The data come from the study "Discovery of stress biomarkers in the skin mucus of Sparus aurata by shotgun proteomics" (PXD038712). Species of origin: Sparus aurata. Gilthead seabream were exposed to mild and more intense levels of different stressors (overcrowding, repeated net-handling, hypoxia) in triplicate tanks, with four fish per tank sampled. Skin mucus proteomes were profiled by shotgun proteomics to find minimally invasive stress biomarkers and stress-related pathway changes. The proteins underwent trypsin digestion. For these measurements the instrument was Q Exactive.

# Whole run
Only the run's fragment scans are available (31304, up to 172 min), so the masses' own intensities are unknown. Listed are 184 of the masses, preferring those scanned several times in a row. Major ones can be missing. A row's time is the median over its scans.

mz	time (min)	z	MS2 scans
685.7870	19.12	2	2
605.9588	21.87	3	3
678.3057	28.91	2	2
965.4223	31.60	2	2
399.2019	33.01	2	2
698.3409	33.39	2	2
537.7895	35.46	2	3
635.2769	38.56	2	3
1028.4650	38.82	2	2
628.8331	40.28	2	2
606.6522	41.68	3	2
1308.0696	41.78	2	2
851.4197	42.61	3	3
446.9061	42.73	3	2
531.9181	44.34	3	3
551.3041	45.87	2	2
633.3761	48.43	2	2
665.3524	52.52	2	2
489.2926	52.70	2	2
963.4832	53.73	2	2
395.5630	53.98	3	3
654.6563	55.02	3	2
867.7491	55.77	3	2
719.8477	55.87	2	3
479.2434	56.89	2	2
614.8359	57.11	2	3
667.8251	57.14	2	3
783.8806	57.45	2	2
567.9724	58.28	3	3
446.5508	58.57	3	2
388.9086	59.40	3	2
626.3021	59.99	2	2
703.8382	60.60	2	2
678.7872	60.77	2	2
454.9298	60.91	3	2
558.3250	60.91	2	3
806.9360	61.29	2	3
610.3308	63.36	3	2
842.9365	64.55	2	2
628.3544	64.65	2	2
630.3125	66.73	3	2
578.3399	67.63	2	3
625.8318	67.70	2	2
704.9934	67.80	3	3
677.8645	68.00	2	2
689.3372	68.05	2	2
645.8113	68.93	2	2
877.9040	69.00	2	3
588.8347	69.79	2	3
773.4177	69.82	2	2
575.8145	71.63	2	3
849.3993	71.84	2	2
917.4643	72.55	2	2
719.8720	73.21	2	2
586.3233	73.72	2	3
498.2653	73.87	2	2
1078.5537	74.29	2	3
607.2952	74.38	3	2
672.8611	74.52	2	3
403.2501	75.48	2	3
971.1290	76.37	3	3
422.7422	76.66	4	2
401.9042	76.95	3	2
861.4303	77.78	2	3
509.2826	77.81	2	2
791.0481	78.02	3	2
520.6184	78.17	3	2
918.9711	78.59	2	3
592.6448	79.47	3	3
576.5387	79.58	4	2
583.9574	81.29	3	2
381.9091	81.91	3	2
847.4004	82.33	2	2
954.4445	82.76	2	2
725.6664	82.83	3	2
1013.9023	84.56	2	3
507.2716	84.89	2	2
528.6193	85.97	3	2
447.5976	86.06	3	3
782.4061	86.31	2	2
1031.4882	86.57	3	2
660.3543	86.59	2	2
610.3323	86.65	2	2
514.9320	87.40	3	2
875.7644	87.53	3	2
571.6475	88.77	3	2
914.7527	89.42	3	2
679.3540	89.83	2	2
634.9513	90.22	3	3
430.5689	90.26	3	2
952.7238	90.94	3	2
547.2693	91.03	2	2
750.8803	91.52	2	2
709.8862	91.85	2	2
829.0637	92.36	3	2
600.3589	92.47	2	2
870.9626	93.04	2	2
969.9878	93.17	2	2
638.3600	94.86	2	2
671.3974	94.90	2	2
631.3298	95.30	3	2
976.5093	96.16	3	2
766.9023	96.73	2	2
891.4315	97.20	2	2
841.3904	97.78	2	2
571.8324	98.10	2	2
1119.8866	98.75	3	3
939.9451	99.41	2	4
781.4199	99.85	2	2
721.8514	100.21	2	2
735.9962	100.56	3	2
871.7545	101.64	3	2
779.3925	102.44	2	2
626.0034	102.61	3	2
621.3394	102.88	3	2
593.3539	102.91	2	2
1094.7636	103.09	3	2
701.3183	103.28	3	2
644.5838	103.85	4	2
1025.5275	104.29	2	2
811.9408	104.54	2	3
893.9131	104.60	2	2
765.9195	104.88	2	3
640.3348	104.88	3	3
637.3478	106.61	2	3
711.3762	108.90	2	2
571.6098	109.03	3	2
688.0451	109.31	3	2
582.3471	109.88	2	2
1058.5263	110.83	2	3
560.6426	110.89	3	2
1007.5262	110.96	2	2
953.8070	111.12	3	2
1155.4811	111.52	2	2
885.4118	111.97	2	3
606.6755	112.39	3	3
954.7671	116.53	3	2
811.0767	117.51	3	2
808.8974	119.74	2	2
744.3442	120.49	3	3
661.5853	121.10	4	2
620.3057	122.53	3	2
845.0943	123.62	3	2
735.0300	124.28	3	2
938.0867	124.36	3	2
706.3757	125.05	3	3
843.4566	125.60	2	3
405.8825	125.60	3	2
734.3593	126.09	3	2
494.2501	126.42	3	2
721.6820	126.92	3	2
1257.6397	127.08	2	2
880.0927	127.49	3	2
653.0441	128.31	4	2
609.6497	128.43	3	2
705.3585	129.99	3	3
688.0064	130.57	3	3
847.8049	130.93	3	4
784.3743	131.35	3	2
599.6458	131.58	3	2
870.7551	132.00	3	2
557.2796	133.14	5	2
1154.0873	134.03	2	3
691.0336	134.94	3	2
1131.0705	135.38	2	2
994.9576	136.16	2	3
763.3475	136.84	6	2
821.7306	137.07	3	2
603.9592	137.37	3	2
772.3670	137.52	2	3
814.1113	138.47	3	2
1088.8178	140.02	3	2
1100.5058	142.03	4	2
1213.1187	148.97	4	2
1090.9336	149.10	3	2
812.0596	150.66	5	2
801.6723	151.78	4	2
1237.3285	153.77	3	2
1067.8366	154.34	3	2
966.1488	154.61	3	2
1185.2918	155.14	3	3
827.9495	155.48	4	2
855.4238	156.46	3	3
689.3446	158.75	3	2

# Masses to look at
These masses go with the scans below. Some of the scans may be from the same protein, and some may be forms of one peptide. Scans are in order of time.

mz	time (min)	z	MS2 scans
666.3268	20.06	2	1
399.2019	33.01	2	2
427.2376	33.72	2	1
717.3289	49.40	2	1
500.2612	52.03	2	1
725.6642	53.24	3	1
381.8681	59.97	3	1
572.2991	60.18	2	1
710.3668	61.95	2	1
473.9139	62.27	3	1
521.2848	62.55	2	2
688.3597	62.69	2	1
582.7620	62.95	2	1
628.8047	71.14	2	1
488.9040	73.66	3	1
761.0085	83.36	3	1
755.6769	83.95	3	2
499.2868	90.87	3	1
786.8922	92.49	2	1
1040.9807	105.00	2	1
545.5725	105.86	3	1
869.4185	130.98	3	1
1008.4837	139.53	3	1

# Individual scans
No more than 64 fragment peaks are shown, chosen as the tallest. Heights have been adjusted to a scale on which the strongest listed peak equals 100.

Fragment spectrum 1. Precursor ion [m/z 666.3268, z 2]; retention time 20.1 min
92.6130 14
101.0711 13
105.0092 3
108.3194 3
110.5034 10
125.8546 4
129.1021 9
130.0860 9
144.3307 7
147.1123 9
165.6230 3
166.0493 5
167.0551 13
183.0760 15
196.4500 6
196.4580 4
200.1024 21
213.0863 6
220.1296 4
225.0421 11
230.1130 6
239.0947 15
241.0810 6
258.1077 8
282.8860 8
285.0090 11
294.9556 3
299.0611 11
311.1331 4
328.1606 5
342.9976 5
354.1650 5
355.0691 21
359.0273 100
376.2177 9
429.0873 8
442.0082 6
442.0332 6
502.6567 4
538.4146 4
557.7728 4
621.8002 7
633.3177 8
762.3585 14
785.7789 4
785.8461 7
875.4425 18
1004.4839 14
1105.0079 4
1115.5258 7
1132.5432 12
Shortlist:
#1 AQQELEEQTQK, 0.99
Labelled peaks:
Q immonium	101.0711
y1-H2O	129.1021
y1-NH3	130.0860
y1	147.1123
b2-NH3	183.0760
b2	200.1024
b3-NH3	311.1331
b3	328.1606
y3	376.2177
y9-H2O²⁺	557.7728
y10-H2O²⁺	621.8002
y5	633.3177
y6	762.3585
y7	875.4425
y8	1004.4839
y9-NH3	1115.5258
y9	1132.5432

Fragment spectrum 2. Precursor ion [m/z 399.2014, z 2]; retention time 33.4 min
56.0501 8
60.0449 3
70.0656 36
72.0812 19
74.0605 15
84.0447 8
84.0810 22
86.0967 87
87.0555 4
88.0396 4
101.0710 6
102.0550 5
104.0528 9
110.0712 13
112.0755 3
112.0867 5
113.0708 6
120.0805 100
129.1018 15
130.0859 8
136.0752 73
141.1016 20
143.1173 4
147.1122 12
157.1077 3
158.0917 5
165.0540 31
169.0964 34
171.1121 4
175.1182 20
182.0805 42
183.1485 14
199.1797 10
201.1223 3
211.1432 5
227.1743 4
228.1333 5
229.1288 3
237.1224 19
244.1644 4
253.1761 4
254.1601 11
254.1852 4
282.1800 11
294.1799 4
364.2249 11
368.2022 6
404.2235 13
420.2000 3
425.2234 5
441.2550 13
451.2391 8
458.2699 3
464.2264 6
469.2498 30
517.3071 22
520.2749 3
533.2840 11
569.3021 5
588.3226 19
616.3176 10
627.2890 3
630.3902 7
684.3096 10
Shortlist:
#1 LGYSMAR, 0.95
Labelled peaks:
S immonium	60.0449
L/I immonium	86.0967
M immonium	104.0528
R-NH3 immonium	112.0867
Y immonium	136.0752
a2	143.1173
y1-H2O	157.1077
y1-NH3	158.0917
b2	171.1121
y1	175.1182
y2-NH3	229.1288
y4	464.2264
y5	627.2890
y6	684.3096

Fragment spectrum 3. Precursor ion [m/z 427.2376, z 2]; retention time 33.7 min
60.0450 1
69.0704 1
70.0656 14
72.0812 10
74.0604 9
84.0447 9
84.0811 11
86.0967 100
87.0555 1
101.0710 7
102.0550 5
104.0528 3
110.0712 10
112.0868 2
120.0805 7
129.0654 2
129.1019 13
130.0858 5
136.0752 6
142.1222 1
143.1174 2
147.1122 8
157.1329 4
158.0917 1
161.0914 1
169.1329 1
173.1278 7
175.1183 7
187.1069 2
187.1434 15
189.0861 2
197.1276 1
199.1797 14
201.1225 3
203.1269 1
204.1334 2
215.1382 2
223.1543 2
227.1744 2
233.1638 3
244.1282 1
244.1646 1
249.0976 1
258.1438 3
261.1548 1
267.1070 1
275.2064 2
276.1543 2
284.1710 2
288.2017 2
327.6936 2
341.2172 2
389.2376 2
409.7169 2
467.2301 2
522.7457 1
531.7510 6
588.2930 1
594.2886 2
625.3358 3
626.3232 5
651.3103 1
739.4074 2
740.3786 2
Shortlist:
#1 LSTYLEK, 0.98
Labelled peaks:
S immonium	60.0450
T immonium	74.0604
E-H2O immonium	84.0447
K-NH3 immonium	84.0811
L/I immonium	86.0967
E immonium	102.0550
y1-H2O	129.1019
y1-NH3	130.0858
Y immonium	136.0752
y1	147.1122
a2	173.1278
b2	201.1225
y2-H2O	258.1438
y2	276.1543
y3	389.2376
y6	740.3786

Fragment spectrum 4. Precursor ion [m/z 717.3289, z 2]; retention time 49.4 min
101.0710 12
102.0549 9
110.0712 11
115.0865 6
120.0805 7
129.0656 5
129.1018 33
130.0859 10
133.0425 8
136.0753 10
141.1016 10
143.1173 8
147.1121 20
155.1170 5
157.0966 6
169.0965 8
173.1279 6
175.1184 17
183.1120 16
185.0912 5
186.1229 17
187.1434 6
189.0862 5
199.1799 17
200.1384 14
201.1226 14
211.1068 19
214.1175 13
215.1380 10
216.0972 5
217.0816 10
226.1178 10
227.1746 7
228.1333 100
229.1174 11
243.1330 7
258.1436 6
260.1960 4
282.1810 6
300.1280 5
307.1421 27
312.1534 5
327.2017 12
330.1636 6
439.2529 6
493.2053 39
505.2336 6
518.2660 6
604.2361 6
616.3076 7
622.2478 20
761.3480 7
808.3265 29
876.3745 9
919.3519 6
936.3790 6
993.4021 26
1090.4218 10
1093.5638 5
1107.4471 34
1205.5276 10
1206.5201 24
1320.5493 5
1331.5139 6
Shortlist:
#1 INVNGQWEGEC(cam)K, 0.99
Labelled peaks:
Q immonium	101.0710
E immonium	102.0549
y1-H2O	129.1018
y1-NH3	130.0859
C(cam) immonium	133.0425
y1	147.1121
int. NV-CO	186.1229
a2	200.1384
b2-NH3	211.1068
int. NV	214.1175
b2	228.1333
int. NGQ	300.1280
y2	307.1421
b3	327.2017
y4	493.2053
y5-H2O	604.2361
y5	622.2478
y6	808.3265
y7-NH3	919.3519
y7	936.3790
y8	993.4021
y9-NH3	1090.4218
y9	1107.4471
y10	1206.5201
y11	1320.5493

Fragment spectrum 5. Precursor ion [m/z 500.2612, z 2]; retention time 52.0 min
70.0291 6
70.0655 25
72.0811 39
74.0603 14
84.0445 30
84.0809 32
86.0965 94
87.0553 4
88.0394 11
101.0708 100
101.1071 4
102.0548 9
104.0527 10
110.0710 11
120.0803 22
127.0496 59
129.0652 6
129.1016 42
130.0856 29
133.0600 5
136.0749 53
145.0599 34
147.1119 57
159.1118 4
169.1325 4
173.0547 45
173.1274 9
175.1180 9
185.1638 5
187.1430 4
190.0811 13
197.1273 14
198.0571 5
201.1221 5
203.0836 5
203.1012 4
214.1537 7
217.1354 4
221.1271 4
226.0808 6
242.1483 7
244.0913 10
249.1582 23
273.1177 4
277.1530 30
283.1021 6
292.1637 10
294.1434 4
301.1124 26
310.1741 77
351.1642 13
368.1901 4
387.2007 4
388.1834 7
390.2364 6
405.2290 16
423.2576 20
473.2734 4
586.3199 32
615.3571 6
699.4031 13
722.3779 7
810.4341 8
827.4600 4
Shortlist:
#1 GDQIYIYK, 0.99
Labelled peaks:
Q-NH3 immonium	84.0445
K-NH3 immonium	84.0809
L/I immonium	86.0965
D immonium	88.0394
Q immonium	101.0708
K immonium	101.1071
y1-H2O	129.1016
y1-NH3	130.0856
Y immonium	136.0749
a2	145.0599
y1	147.1119
b2	173.0547
int. QI-CO	214.1537
int. QI	242.1483
int. DQ	244.0913
int. IY-CO	249.1582
a3	273.1177
int. IY	277.1530
b3-H2O	283.1021
y2-H2O	292.1637
b3	301.1124
y2	310.1741
int. IYI	390.2364
y3	423.2576
y4	586.3199
y5	699.4031
y6-NH3	810.4341
y6	827.4600

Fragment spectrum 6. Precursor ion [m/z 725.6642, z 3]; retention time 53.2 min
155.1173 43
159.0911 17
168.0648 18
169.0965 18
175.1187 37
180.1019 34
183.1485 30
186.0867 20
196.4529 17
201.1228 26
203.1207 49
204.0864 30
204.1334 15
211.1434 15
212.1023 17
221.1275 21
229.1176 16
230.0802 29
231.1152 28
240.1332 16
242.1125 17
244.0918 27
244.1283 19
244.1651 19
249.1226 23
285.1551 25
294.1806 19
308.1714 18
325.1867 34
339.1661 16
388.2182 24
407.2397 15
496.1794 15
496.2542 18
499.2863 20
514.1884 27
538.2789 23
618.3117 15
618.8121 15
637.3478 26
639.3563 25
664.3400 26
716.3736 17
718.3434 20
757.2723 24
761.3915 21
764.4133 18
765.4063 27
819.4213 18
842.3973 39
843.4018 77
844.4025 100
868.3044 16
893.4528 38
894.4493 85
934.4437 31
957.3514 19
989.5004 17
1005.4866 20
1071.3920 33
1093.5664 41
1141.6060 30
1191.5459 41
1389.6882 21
Shortlist:
#1 VMVAHVQEPLNAENEHDEN, 0.99
Labelled peaks:
a2	203.1207
b2	231.1152
y2-H2O	244.0918
int. VAH	308.1714
int. PLN	325.1867
int. VAHV	407.2397
y4-H2O	496.1794
b9²⁺	496.2542
y4	514.1884
b5	538.2789
b6	637.3478
y6	757.2723
b7	765.4063
y7-H2O	868.3044
b8	894.4493
y8	957.3514
y9	1071.3920

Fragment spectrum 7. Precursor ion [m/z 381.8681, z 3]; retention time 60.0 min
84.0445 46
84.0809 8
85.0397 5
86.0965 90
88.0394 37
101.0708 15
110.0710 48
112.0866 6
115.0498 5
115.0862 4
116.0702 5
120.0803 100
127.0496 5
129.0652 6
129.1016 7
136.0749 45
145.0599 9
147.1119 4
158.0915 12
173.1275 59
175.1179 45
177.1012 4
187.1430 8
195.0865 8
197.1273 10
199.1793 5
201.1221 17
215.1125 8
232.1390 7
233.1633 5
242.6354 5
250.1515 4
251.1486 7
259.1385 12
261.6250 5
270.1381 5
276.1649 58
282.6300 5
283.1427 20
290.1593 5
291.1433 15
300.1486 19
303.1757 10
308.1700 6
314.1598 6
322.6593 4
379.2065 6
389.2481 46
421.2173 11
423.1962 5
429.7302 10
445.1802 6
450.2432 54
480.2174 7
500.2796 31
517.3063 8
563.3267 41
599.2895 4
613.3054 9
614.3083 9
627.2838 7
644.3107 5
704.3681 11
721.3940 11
Shortlist:
#1 DGLHGFQITR, 0.99
Labelled peaks:
Q-NH3 immonium	84.0445
L/I immonium	86.0965
a1	88.0394
Q immonium	101.0708
H immonium	110.0710
R-NH3 immonium	112.0866
F immonium	120.0803
a2	145.0599
y1-NH3	158.0915
y1	175.1179
int. HG	195.0865
y4-H2O²⁺	250.1515
int. LH	251.1486
y2-NH3	259.1385
y2	276.1649
int. GLH	308.1700
y3	389.2481
y7-NH3²⁺	421.2173
b4	423.1962
y7²⁺	429.7302
b5	480.2174
y4-NH3	500.2796
y4	517.3063
a6	599.2895
b6	627.2838
y6-NH3	704.3681
y6	721.3940

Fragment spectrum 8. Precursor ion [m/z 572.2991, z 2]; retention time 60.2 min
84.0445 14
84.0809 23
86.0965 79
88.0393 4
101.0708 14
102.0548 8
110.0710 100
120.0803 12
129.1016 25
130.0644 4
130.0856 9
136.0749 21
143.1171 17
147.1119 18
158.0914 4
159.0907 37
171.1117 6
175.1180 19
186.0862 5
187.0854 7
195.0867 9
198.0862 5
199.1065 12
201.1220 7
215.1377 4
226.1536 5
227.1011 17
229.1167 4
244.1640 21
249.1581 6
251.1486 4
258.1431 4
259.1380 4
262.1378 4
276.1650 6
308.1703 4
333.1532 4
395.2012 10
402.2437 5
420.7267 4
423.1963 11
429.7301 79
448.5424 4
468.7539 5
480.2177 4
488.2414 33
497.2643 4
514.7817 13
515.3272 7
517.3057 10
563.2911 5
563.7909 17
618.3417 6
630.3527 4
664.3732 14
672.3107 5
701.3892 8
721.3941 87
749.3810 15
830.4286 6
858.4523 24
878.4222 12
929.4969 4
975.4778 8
The same neutral mass as scan 7, in a different charge state and at about the same time. Shared peaks include that scan's b4, b5, y1, y2, y4, y6 and y7²⁺.
Shortlist:
#1 DGLHGFQITR, 0.99
Labelled peaks:
Q-NH3 immonium	84.0445
L/I immonium	86.0965
a1	88.0393
Q immonium	101.0708
H immonium	110.0710
F immonium	120.0803
int. GL-CO	143.1171
y1-NH3	158.0914
int. GL	171.1117
y1	175.1180
int. HG	195.0867
int. IT	215.1377
int. LH	251.1486
a3	258.1431
y2-NH3	259.1380
y2	276.1650
int. GLH	308.1703
int. GFQ	333.1532
a4	395.2012
y7-H2O²⁺	420.7267
b4	423.1963
y7²⁺	429.7301
b5	480.2177
y9²⁺	514.7817
y4	517.3057
p-H2O²⁺	563.2911
y5	664.3732
y6	721.3941
y7	858.4523

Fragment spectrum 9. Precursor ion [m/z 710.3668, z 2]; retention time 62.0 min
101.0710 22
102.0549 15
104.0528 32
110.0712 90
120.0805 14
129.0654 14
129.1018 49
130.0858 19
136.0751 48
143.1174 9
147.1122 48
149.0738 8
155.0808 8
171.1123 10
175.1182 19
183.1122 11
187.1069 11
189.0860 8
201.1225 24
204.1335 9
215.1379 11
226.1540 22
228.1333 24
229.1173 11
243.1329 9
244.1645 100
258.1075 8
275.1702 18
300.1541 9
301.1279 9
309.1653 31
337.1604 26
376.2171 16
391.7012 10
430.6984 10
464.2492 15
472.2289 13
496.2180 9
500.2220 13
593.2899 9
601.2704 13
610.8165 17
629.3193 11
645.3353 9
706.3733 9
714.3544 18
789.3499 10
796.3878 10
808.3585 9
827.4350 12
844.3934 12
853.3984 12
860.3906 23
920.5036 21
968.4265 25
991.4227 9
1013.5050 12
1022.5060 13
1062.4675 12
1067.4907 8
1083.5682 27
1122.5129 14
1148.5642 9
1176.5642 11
Shortlist:
#1 GAAHYTLIEGYPK, 0.99
Labelled peaks:
a2	101.0710
E immonium	102.0549
H immonium	110.0712
b2	129.0654
y1-H2O	129.1018
y1-NH3	130.0858
Y immonium	136.0751
y1	147.1122
int. TL	215.1379
y2-H2O	226.1540
int. IE	243.1329
y2	244.1645
int. IEG	300.1541
int. HY	301.1279
a4	309.1653
b4	337.1604
y4	464.2492
a5	472.2289
b5	500.2220
y5	593.2899
b6	601.2704
y10²⁺	610.8165
y6	706.3733
b7	714.3544
b8	827.4350
y8	920.5036
b10	1013.5050
y9	1083.5682
a11	1148.5642
b11	1176.5642
Likely co-fragmented peptide: IMRGEADAM(ox)AVDGGEAYTAGK, charge 3, m/z 710.33; its peaks: y2 204.1335, y3 275.1702, y4 376.2171, b8 844.3934, y9 853.3984, y10 968.4265, b9 991.4227, b10 1062.4675, y11 1067.4907

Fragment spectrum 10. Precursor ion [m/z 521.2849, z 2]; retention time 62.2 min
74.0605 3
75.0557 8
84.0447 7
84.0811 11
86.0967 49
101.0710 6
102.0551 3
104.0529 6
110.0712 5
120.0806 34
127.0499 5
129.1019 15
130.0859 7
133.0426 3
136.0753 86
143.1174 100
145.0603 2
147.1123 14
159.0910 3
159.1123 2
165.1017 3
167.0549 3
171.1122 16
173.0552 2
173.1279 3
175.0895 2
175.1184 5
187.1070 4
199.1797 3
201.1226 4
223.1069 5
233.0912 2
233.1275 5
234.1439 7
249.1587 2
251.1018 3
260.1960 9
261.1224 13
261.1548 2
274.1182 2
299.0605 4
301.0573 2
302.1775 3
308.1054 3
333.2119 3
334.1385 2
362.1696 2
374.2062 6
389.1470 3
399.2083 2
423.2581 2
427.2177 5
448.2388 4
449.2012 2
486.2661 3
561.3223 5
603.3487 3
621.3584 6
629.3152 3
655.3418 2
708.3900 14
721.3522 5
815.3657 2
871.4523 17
Shortlist: unidentified

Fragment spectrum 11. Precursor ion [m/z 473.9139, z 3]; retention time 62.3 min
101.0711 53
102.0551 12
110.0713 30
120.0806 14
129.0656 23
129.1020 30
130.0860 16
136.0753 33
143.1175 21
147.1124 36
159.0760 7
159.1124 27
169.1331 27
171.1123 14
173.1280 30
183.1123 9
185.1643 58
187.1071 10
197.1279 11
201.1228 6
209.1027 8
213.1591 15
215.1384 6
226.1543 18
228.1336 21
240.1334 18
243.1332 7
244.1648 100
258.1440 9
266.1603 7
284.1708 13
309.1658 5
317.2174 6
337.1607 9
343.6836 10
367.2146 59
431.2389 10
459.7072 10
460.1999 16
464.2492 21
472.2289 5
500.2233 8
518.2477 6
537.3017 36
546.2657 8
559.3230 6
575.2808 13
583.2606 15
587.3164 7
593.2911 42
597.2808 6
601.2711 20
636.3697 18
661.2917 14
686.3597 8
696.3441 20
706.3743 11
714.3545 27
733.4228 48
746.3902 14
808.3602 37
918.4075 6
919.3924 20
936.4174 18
Same neutral mass as scan 9, at another charge and at about the same time. Recurring here: scan 9's b5, b6, b7, y1, y2, y4, y5 and y6.
Shortlist:
#1 GAAHYTLIEGYPK, 0.99
Labelled peaks:
a2	101.0711
E immonium	102.0551
H immonium	110.0713
b2	129.0656
y1-H2O	129.1020
y1-NH3	130.0860
Y immonium	136.0753
y1	147.1124
y2-H2O	226.1543
y2	244.1648
a4	309.1658
b4	337.1607
y4	464.2492
a5	472.2289
b5	500.2233
y5-H2O	575.2808
b6-H2O	583.2606
y5	593.2911
b6	601.2711
a7	686.3597
b7-H2O	696.3441
y6	706.3743
b7	714.3545
Likely co-fragmented peptide: GAVASVQFDDFHK, charge 3, m/z 474.23; its peaks: b3 228.1336, y2 284.1708, y3 431.2389, y4 546.2657, y5 661.2917, y6 808.3602, y7 936.4174

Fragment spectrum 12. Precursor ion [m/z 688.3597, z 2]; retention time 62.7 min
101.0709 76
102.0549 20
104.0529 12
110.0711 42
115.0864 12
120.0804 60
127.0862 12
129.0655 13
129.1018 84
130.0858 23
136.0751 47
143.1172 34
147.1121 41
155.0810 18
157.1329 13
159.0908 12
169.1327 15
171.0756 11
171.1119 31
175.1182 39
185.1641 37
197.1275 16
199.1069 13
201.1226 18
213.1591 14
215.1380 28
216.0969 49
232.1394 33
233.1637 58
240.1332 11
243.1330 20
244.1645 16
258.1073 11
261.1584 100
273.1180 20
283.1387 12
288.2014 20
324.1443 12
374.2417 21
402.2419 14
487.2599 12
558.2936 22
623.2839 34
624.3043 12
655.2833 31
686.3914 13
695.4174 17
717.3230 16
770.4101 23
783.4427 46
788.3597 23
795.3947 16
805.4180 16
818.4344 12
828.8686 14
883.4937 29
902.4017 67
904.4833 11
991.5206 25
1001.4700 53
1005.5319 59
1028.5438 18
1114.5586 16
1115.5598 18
Shortlist:
#1 FLIVNAQQNDGR at M+1, 0.90
Labelled peaks:
Q immonium	101.0709
F immonium	120.0804
y1	175.1182
y2	232.1394
a2	233.1637
b2	261.1584
b3	374.2417
y6	717.3230
y7	788.3597
y8	902.4017
y9	1001.4700
b9	1028.5438
y10	1114.5586
y10 M+1	1115.5598

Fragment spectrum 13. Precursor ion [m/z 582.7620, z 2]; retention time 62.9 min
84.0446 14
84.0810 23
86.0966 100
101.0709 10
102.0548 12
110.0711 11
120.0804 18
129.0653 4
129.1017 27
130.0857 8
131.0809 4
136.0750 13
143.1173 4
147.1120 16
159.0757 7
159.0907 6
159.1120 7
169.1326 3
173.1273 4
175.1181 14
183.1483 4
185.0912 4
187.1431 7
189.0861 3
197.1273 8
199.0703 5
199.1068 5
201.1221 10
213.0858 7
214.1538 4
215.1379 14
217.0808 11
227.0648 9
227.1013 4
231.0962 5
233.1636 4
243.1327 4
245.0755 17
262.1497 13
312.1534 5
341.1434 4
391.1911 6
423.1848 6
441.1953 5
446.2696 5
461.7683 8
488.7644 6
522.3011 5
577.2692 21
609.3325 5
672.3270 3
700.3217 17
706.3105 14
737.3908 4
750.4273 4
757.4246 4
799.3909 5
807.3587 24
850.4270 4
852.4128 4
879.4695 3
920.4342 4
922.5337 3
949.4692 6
Shortlist:
#1 EDITEWESR, 0.99
Labelled peaks:
E-H2O immonium	84.0446
L/I immonium	86.0966
a1	102.0548
W immonium	159.0907
y1	175.1181
int. IT-CO	187.1431
int. IT-H2O	197.1273
int. TE-H2O	213.0858
int. IT	215.1379
a2	217.0808
b2-H2O	227.0648
int. TE	231.0962
b2	245.0755
y2	262.1497
y3	391.1911
b4-H2O	441.1953
y4	577.2692
y5	706.3105
y6	807.3587
y7	920.4342

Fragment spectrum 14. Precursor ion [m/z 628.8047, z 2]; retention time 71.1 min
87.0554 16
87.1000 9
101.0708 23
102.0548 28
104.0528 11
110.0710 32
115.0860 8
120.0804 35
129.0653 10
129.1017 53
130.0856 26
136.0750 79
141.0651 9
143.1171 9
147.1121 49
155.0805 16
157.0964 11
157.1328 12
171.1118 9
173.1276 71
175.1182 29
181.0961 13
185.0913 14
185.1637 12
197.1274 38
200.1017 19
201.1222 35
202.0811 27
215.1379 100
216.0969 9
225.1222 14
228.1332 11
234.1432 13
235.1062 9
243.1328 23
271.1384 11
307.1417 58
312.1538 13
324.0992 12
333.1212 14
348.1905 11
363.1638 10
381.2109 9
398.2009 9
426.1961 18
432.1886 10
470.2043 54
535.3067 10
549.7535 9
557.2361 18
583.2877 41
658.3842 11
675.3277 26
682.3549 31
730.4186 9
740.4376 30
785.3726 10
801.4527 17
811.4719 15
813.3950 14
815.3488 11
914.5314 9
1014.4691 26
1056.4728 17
Shortlist:
#1 ELSNMVIYC(cam)K, 0.99
Labelled peaks:
N immonium	87.0554
a1	102.0548
M immonium	104.0528
y1-H2O	129.1017
y1-NH3	130.0856
Y immonium	136.0750
y1	147.1121
int. LS-CO	173.1276
int. LS	201.1222
int. SN	202.0811
a2	215.1379
b2-H2O	225.1222
b2	243.1328
y2	307.1417
b3-H2O	312.1538
int. YC(cam)	324.0992
int. SNM	333.1212
b4-H2O	426.1961
int. SNMV	432.1886
y3	470.2043
b5-H2O	557.2361
y4	583.2877
y5	682.3549
y6	813.3950
y8	1014.4691

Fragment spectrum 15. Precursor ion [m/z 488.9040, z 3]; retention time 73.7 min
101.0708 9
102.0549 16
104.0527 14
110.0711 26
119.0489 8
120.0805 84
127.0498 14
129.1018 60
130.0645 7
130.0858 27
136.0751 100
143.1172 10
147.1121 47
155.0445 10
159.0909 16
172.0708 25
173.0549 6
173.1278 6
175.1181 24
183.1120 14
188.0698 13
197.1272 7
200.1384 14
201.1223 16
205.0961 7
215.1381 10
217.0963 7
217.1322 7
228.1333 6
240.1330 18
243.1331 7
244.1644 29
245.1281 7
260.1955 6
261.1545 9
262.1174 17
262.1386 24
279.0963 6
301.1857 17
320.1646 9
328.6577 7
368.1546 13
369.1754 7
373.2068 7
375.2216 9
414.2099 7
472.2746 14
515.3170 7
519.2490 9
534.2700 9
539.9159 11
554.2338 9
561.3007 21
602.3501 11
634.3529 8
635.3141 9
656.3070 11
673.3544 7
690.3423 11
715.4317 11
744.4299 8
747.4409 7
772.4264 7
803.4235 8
Shortlist:
#1 TEHWIYTC(cam)LNK, 0.99
Labelled peaks:
E immonium	102.0549
H immonium	110.0711
y1-H2O	129.1018
y1-NH3	130.0858
Y immonium	136.0751
y1	147.1121
W immonium	159.0909
y2	261.1545
b3	368.1546
y4	534.2700
b4	554.2338
y5	635.3141

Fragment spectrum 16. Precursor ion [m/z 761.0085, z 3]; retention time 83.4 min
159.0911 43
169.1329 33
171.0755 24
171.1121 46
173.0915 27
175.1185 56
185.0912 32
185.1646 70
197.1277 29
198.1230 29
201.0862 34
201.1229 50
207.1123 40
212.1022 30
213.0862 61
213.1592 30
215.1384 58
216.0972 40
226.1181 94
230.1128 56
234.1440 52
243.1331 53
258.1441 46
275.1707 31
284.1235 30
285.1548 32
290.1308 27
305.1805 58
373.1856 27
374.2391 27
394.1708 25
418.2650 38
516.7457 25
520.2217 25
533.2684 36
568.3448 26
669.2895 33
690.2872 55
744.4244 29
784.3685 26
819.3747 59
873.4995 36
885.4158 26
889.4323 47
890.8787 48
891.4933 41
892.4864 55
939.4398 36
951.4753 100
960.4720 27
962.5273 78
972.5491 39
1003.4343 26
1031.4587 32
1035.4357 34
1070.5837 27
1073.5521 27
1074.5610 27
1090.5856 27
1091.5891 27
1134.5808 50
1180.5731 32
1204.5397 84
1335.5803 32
Shortlist:
#1 VIPQFM(ox)C(cam)QGGDFTNHNGTGGK, 0.90
Labelled peaks:
y4-NH3²⁺	173.0915
a2	185.1646
b2	213.1592
y10²⁺	516.7457
y6	533.2684
y19³⁺	690.2872
y8	784.3685
y9	885.4158
b8-NH3	1003.4343
y12	1204.5397

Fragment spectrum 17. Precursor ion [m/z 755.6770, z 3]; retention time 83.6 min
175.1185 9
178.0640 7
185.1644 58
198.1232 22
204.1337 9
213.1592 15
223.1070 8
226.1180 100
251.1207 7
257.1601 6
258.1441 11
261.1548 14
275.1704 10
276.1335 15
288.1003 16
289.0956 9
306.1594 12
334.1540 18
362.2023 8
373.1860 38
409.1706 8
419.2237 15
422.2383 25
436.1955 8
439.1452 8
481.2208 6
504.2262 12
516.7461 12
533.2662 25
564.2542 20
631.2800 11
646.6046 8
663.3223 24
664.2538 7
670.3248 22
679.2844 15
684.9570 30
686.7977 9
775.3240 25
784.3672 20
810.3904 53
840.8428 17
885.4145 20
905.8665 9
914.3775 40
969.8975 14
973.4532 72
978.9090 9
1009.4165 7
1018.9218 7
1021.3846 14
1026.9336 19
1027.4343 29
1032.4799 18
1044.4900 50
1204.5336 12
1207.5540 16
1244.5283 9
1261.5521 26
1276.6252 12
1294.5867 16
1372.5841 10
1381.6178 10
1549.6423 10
Against scan 16, the neutral mass is about 15.99 Da lighter. Recurring here: that scan's b2, y6, y8, y9, y10²⁺ and y12. Shifted by that mass, divided by the ion's charge: that scan's y19³⁺ to 684.9570.
Shortlist:
#1 VIPQFMC(cam)QGGDFTNHNGTGGK, 0.99
Labelled peaks:
a2	185.1644
y2	204.1337
b2	213.1592
y3	261.1548
y4	362.2023
int. PQF	373.1860
y5	419.2237
int. FMC(cam)	439.1452
int. PQFM	504.2262
y10²⁺	516.7461
y6	533.2662
y13²⁺	631.2800
int. PQFMC(cam)	664.2538
y7	670.3248
y19³⁺	684.9570
y14-NH3²⁺	686.7977
y15²⁺	775.3240
y8	784.3672
y16²⁺	840.8428
y9	885.4145
y17-NH3²⁺	905.8665
y17²⁺	914.3775
y18-NH3²⁺	969.8975
y19²⁺	1026.9336
y19²⁺ M+1	1027.4343
y10	1032.4799
y12	1204.5336
y13-NH3	1244.5283
y13	1261.5521
y14-NH3	1372.5841
y15	1549.6423

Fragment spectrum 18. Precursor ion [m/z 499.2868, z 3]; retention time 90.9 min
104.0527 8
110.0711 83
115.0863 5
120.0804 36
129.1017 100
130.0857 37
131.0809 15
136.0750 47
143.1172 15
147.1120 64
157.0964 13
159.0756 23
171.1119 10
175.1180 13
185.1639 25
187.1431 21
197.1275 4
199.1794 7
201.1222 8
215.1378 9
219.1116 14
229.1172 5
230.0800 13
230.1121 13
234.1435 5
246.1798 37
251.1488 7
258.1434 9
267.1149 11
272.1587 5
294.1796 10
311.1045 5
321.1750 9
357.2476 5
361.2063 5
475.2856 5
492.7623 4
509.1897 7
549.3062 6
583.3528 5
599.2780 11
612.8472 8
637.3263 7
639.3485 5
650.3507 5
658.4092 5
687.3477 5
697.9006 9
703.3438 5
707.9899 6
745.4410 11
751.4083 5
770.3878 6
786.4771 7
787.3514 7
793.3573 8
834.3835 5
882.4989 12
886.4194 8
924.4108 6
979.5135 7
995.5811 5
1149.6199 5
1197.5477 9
Shortlist:
#1 TGLTQLHSALLDVK, 0.99
Labelled peaks:
H immonium	110.0711
y1-H2O	129.1017
y1-NH3	130.0857
a2	131.0809
y1	147.1120
b2	159.0756
y2	246.1798
b3	272.1587
y3	361.2063
y11²⁺	612.8472
y6	658.4092
y13²⁺	697.9006
y7	745.4410
b7	751.4083
y8	882.4989
y9	995.5811

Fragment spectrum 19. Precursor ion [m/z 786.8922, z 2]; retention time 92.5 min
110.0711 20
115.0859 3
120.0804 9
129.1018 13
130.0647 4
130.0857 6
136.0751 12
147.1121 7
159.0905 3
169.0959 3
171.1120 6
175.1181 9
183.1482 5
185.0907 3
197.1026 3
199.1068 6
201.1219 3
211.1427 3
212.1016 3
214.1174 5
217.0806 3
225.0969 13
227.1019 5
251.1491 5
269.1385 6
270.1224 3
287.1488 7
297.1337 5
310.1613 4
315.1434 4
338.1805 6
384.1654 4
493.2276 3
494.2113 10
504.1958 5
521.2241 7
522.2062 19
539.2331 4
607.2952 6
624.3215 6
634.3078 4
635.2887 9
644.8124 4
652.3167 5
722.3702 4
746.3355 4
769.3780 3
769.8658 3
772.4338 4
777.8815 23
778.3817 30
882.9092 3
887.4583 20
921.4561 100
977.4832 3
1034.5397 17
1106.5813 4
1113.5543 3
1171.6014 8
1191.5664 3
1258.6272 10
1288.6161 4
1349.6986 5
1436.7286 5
Shortlist:
#1 QWSHLPVC(cam)TAAFR, 0.90
Labelled peaks:
H immonium	110.0711
F immonium	120.0804
W immonium	159.0905
y1	175.1181
int. LP-CO	183.1482
int. SH-CO	197.1026
int. LP	211.1427
int. SH	225.0969
int. HL	251.1491
a2	287.1488
b2-H2O	297.1337
b2	315.1434
int. SHL	338.1805
b3-H2O	384.1654
b4-H2O	521.2241
b4-NH3	522.2062
b4	539.2331
a5	624.3215
b5-H2O	634.3078
b5-NH3	635.2887
b5	652.3167
p-H2O²⁺	777.8815
p-H2O²⁺ M+1	778.3817
y8	921.4561
y9	1034.5397
y10	1171.6014
y11	1258.6272

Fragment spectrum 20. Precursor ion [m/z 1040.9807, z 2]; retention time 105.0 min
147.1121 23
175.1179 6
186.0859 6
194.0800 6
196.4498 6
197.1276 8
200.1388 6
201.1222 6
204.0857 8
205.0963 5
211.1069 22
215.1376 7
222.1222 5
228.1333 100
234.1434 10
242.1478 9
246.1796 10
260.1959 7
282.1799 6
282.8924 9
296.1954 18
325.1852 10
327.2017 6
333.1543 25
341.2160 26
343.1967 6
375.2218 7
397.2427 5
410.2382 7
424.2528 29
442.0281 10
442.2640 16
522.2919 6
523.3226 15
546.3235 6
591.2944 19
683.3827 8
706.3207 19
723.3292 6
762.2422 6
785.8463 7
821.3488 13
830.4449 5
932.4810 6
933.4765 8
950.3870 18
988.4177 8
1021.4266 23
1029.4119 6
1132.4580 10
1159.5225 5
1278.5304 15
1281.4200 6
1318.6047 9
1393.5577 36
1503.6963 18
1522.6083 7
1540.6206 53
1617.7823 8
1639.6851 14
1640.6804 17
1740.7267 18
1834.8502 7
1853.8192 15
Shortlist:
#1 VQLTVFDEQAEDDSEDLK, 0.99
Labelled peaks:
y1	147.1121
int. LT-H2O	197.1276
a2	200.1388
int. TV	201.1222
b2-NH3	211.1069
int. LT	215.1376
b2	228.1333
int. QL	242.1478
y2	260.1959
int. QLT-H2O	325.1852
b3	341.2160
int. QLT	343.1967
y3	375.2218
b4-H2O	424.2528
b4	442.2640
b5-H2O	523.3226
y5	591.2944
y6	706.3207
y7	821.3488
y8	950.3870
y9	1021.4266
y10-NH3	1132.4580
y11	1278.5304
y12	1393.5577
y13-H2O	1522.6083
y13	1540.6206
y14	1639.6851
y14 M+1	1640.6804
y15	1740.7267
y16	1853.8192

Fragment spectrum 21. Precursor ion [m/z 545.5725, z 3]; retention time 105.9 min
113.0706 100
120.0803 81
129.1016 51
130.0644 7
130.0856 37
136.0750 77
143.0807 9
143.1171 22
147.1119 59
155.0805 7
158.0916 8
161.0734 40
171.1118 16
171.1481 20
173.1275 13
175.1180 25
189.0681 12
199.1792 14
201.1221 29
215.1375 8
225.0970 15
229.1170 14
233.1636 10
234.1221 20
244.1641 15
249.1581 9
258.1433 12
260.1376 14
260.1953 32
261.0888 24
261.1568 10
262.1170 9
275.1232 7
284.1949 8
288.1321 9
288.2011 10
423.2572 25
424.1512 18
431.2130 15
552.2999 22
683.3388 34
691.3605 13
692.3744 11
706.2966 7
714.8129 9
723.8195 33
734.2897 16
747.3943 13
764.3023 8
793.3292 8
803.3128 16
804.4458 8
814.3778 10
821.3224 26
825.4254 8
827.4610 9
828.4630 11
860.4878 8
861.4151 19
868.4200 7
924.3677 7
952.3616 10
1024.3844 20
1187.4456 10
Shortlist:
#1 GMMREESMMEYLK, 0.99
Labelled peaks:
y1-H2O	129.1016
y1-NH3	130.0856
Y immonium	136.0750
y1	147.1119
a2	161.0734
b2	189.0681
y2	260.1953
y3	423.2572
int. MEY	424.1512
y4	552.2999
y5	683.3388
a6	706.2966
y11-H2O²⁺	714.8129
y11²⁺	723.8195
b6	734.2897
a7	793.3292
b7-H2O	803.3128
y6	814.3778
b7	821.3224
a8	924.3677
b8	952.3616

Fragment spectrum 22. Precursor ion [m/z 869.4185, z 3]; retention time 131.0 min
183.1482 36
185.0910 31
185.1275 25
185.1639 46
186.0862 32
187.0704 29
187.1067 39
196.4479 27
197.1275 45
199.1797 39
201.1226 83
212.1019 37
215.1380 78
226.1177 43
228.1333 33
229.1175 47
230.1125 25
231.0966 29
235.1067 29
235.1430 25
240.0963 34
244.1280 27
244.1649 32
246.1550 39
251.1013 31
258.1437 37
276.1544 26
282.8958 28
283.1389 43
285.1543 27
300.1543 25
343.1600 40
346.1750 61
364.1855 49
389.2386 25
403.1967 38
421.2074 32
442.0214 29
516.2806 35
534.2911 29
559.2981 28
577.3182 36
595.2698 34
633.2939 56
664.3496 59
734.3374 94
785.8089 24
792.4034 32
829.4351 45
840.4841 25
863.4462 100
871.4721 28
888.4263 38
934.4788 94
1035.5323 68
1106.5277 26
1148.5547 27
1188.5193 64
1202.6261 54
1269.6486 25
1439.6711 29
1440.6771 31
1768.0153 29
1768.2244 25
Shortlist: no peptide assigned

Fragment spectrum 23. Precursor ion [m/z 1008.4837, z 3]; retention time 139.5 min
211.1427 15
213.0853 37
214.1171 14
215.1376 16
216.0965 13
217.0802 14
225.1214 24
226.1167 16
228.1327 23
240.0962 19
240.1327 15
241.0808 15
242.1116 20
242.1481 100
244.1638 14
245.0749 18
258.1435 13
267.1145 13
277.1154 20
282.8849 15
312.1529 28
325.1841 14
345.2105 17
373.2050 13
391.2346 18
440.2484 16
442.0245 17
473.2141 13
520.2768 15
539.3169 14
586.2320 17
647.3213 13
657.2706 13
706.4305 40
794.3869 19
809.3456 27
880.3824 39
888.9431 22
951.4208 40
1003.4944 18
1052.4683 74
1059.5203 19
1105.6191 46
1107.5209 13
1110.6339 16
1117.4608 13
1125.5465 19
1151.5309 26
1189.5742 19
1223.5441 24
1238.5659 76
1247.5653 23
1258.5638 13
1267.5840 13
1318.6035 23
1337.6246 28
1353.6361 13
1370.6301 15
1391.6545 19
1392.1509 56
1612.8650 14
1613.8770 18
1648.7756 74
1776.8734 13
Shortlist:
#1 LQFEEQMNNIKPDVVSVTAAC(cam)EELMK, 0.90
Labelled peaks:
int. PD	213.0853
b2-NH3	225.1214
int. NI	228.1327
b2	242.1481
int. FE	277.1154
int. PDV	312.1529
y3	391.2346
int. KPDV	440.2484
int. MNNI	473.2141
y4	520.2768
y6	809.3456
y7	880.3824
y16²⁺	888.9431
y8	951.4208
y9	1052.4683
y19²⁺	1059.5203
b9-NH3	1117.4608
y10	1151.5309
y11	1238.5659
b10	1247.5653
y12	1337.6246
y24²⁺	1391.6545
y24²⁺ M+1	1392.1509
y15	1648.7756
y16	1776.8734

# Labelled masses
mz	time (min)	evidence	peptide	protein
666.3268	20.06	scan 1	AQQELEEQTQK	MSN
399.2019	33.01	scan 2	LGYSMAR	LPP
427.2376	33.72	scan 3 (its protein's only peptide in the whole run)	LSTYLEK	krt98 (or a close relative) (rests on one peptide)
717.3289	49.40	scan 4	INVNGQWEGEC(cam)K	CRK
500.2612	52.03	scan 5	GDQIYIYK	hpxb
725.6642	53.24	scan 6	VMVAHVQEPLNAENEHDEN	MSN
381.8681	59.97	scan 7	DGLHGFQITR	hpxb
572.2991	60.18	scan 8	DGLHGFQITR	hpxb
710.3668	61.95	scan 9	GAAHYTLIEGYPK	hpxb
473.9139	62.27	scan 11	GAAHYTLIEGYPK	hpxb
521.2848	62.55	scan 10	unknown	-
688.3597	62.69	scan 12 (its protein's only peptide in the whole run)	FLIVNAQQNDGR at M+1	Complement C3-like (A0A671YCL8) (rests on one peptide)
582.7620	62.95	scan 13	EDITEWESR	SNX1
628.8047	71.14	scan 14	ELSNMVIYC(cam)K	PLCD1
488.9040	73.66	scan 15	TEHWIYTC(cam)LNK	PLCD1
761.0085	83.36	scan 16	VIPQFM(ox)C(cam)QGGDFTNHNGTGGK	PPIF
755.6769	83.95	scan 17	VIPQFMC(cam)QGGDFTNHNGTGGK	PPIF
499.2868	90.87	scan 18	TGLTQLHSALLDVK	EXOC3
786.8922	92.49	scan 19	QWSHLPVC(cam)TAAFR	hpxb
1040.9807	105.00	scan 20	VQLTVFDEQAEDDSEDLK	DIAPH1
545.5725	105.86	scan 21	GMMREESMMEYLK	MSN
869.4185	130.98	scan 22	unknown	-
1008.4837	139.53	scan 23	LQFEEQMNNIKPDVVSVTAAC(cam)EELMK	DIAPH1

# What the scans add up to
- Scans 1, 6 and 21: 3 peptides of Moesin a (MSN, A0A671WQX7). These scans cover residues 197-209, 377-387 and 483-501 of its 595 residues.
- Scans 5, 7, 8, 9, 11 and 19: 4 peptides of Hemopexin (hpxb, A0A671UBA2). These scans cover residues 182-194, 278-287 and 311-331 of its 435 residues.
- Scans 14 and 15: 2 peptides of Phosphoinositide phospholipase C (PLCD1, A0A671YCM3). These scans cover residues 162-172 and 508-517 of its 774 residues.
- Scans 20 and 23: 2 peptides of Diaphanous related formin 1 (DIAPH1, A0A671UCZ0). These scans cover residues 316-333 and 842-867 of its 1177 residues.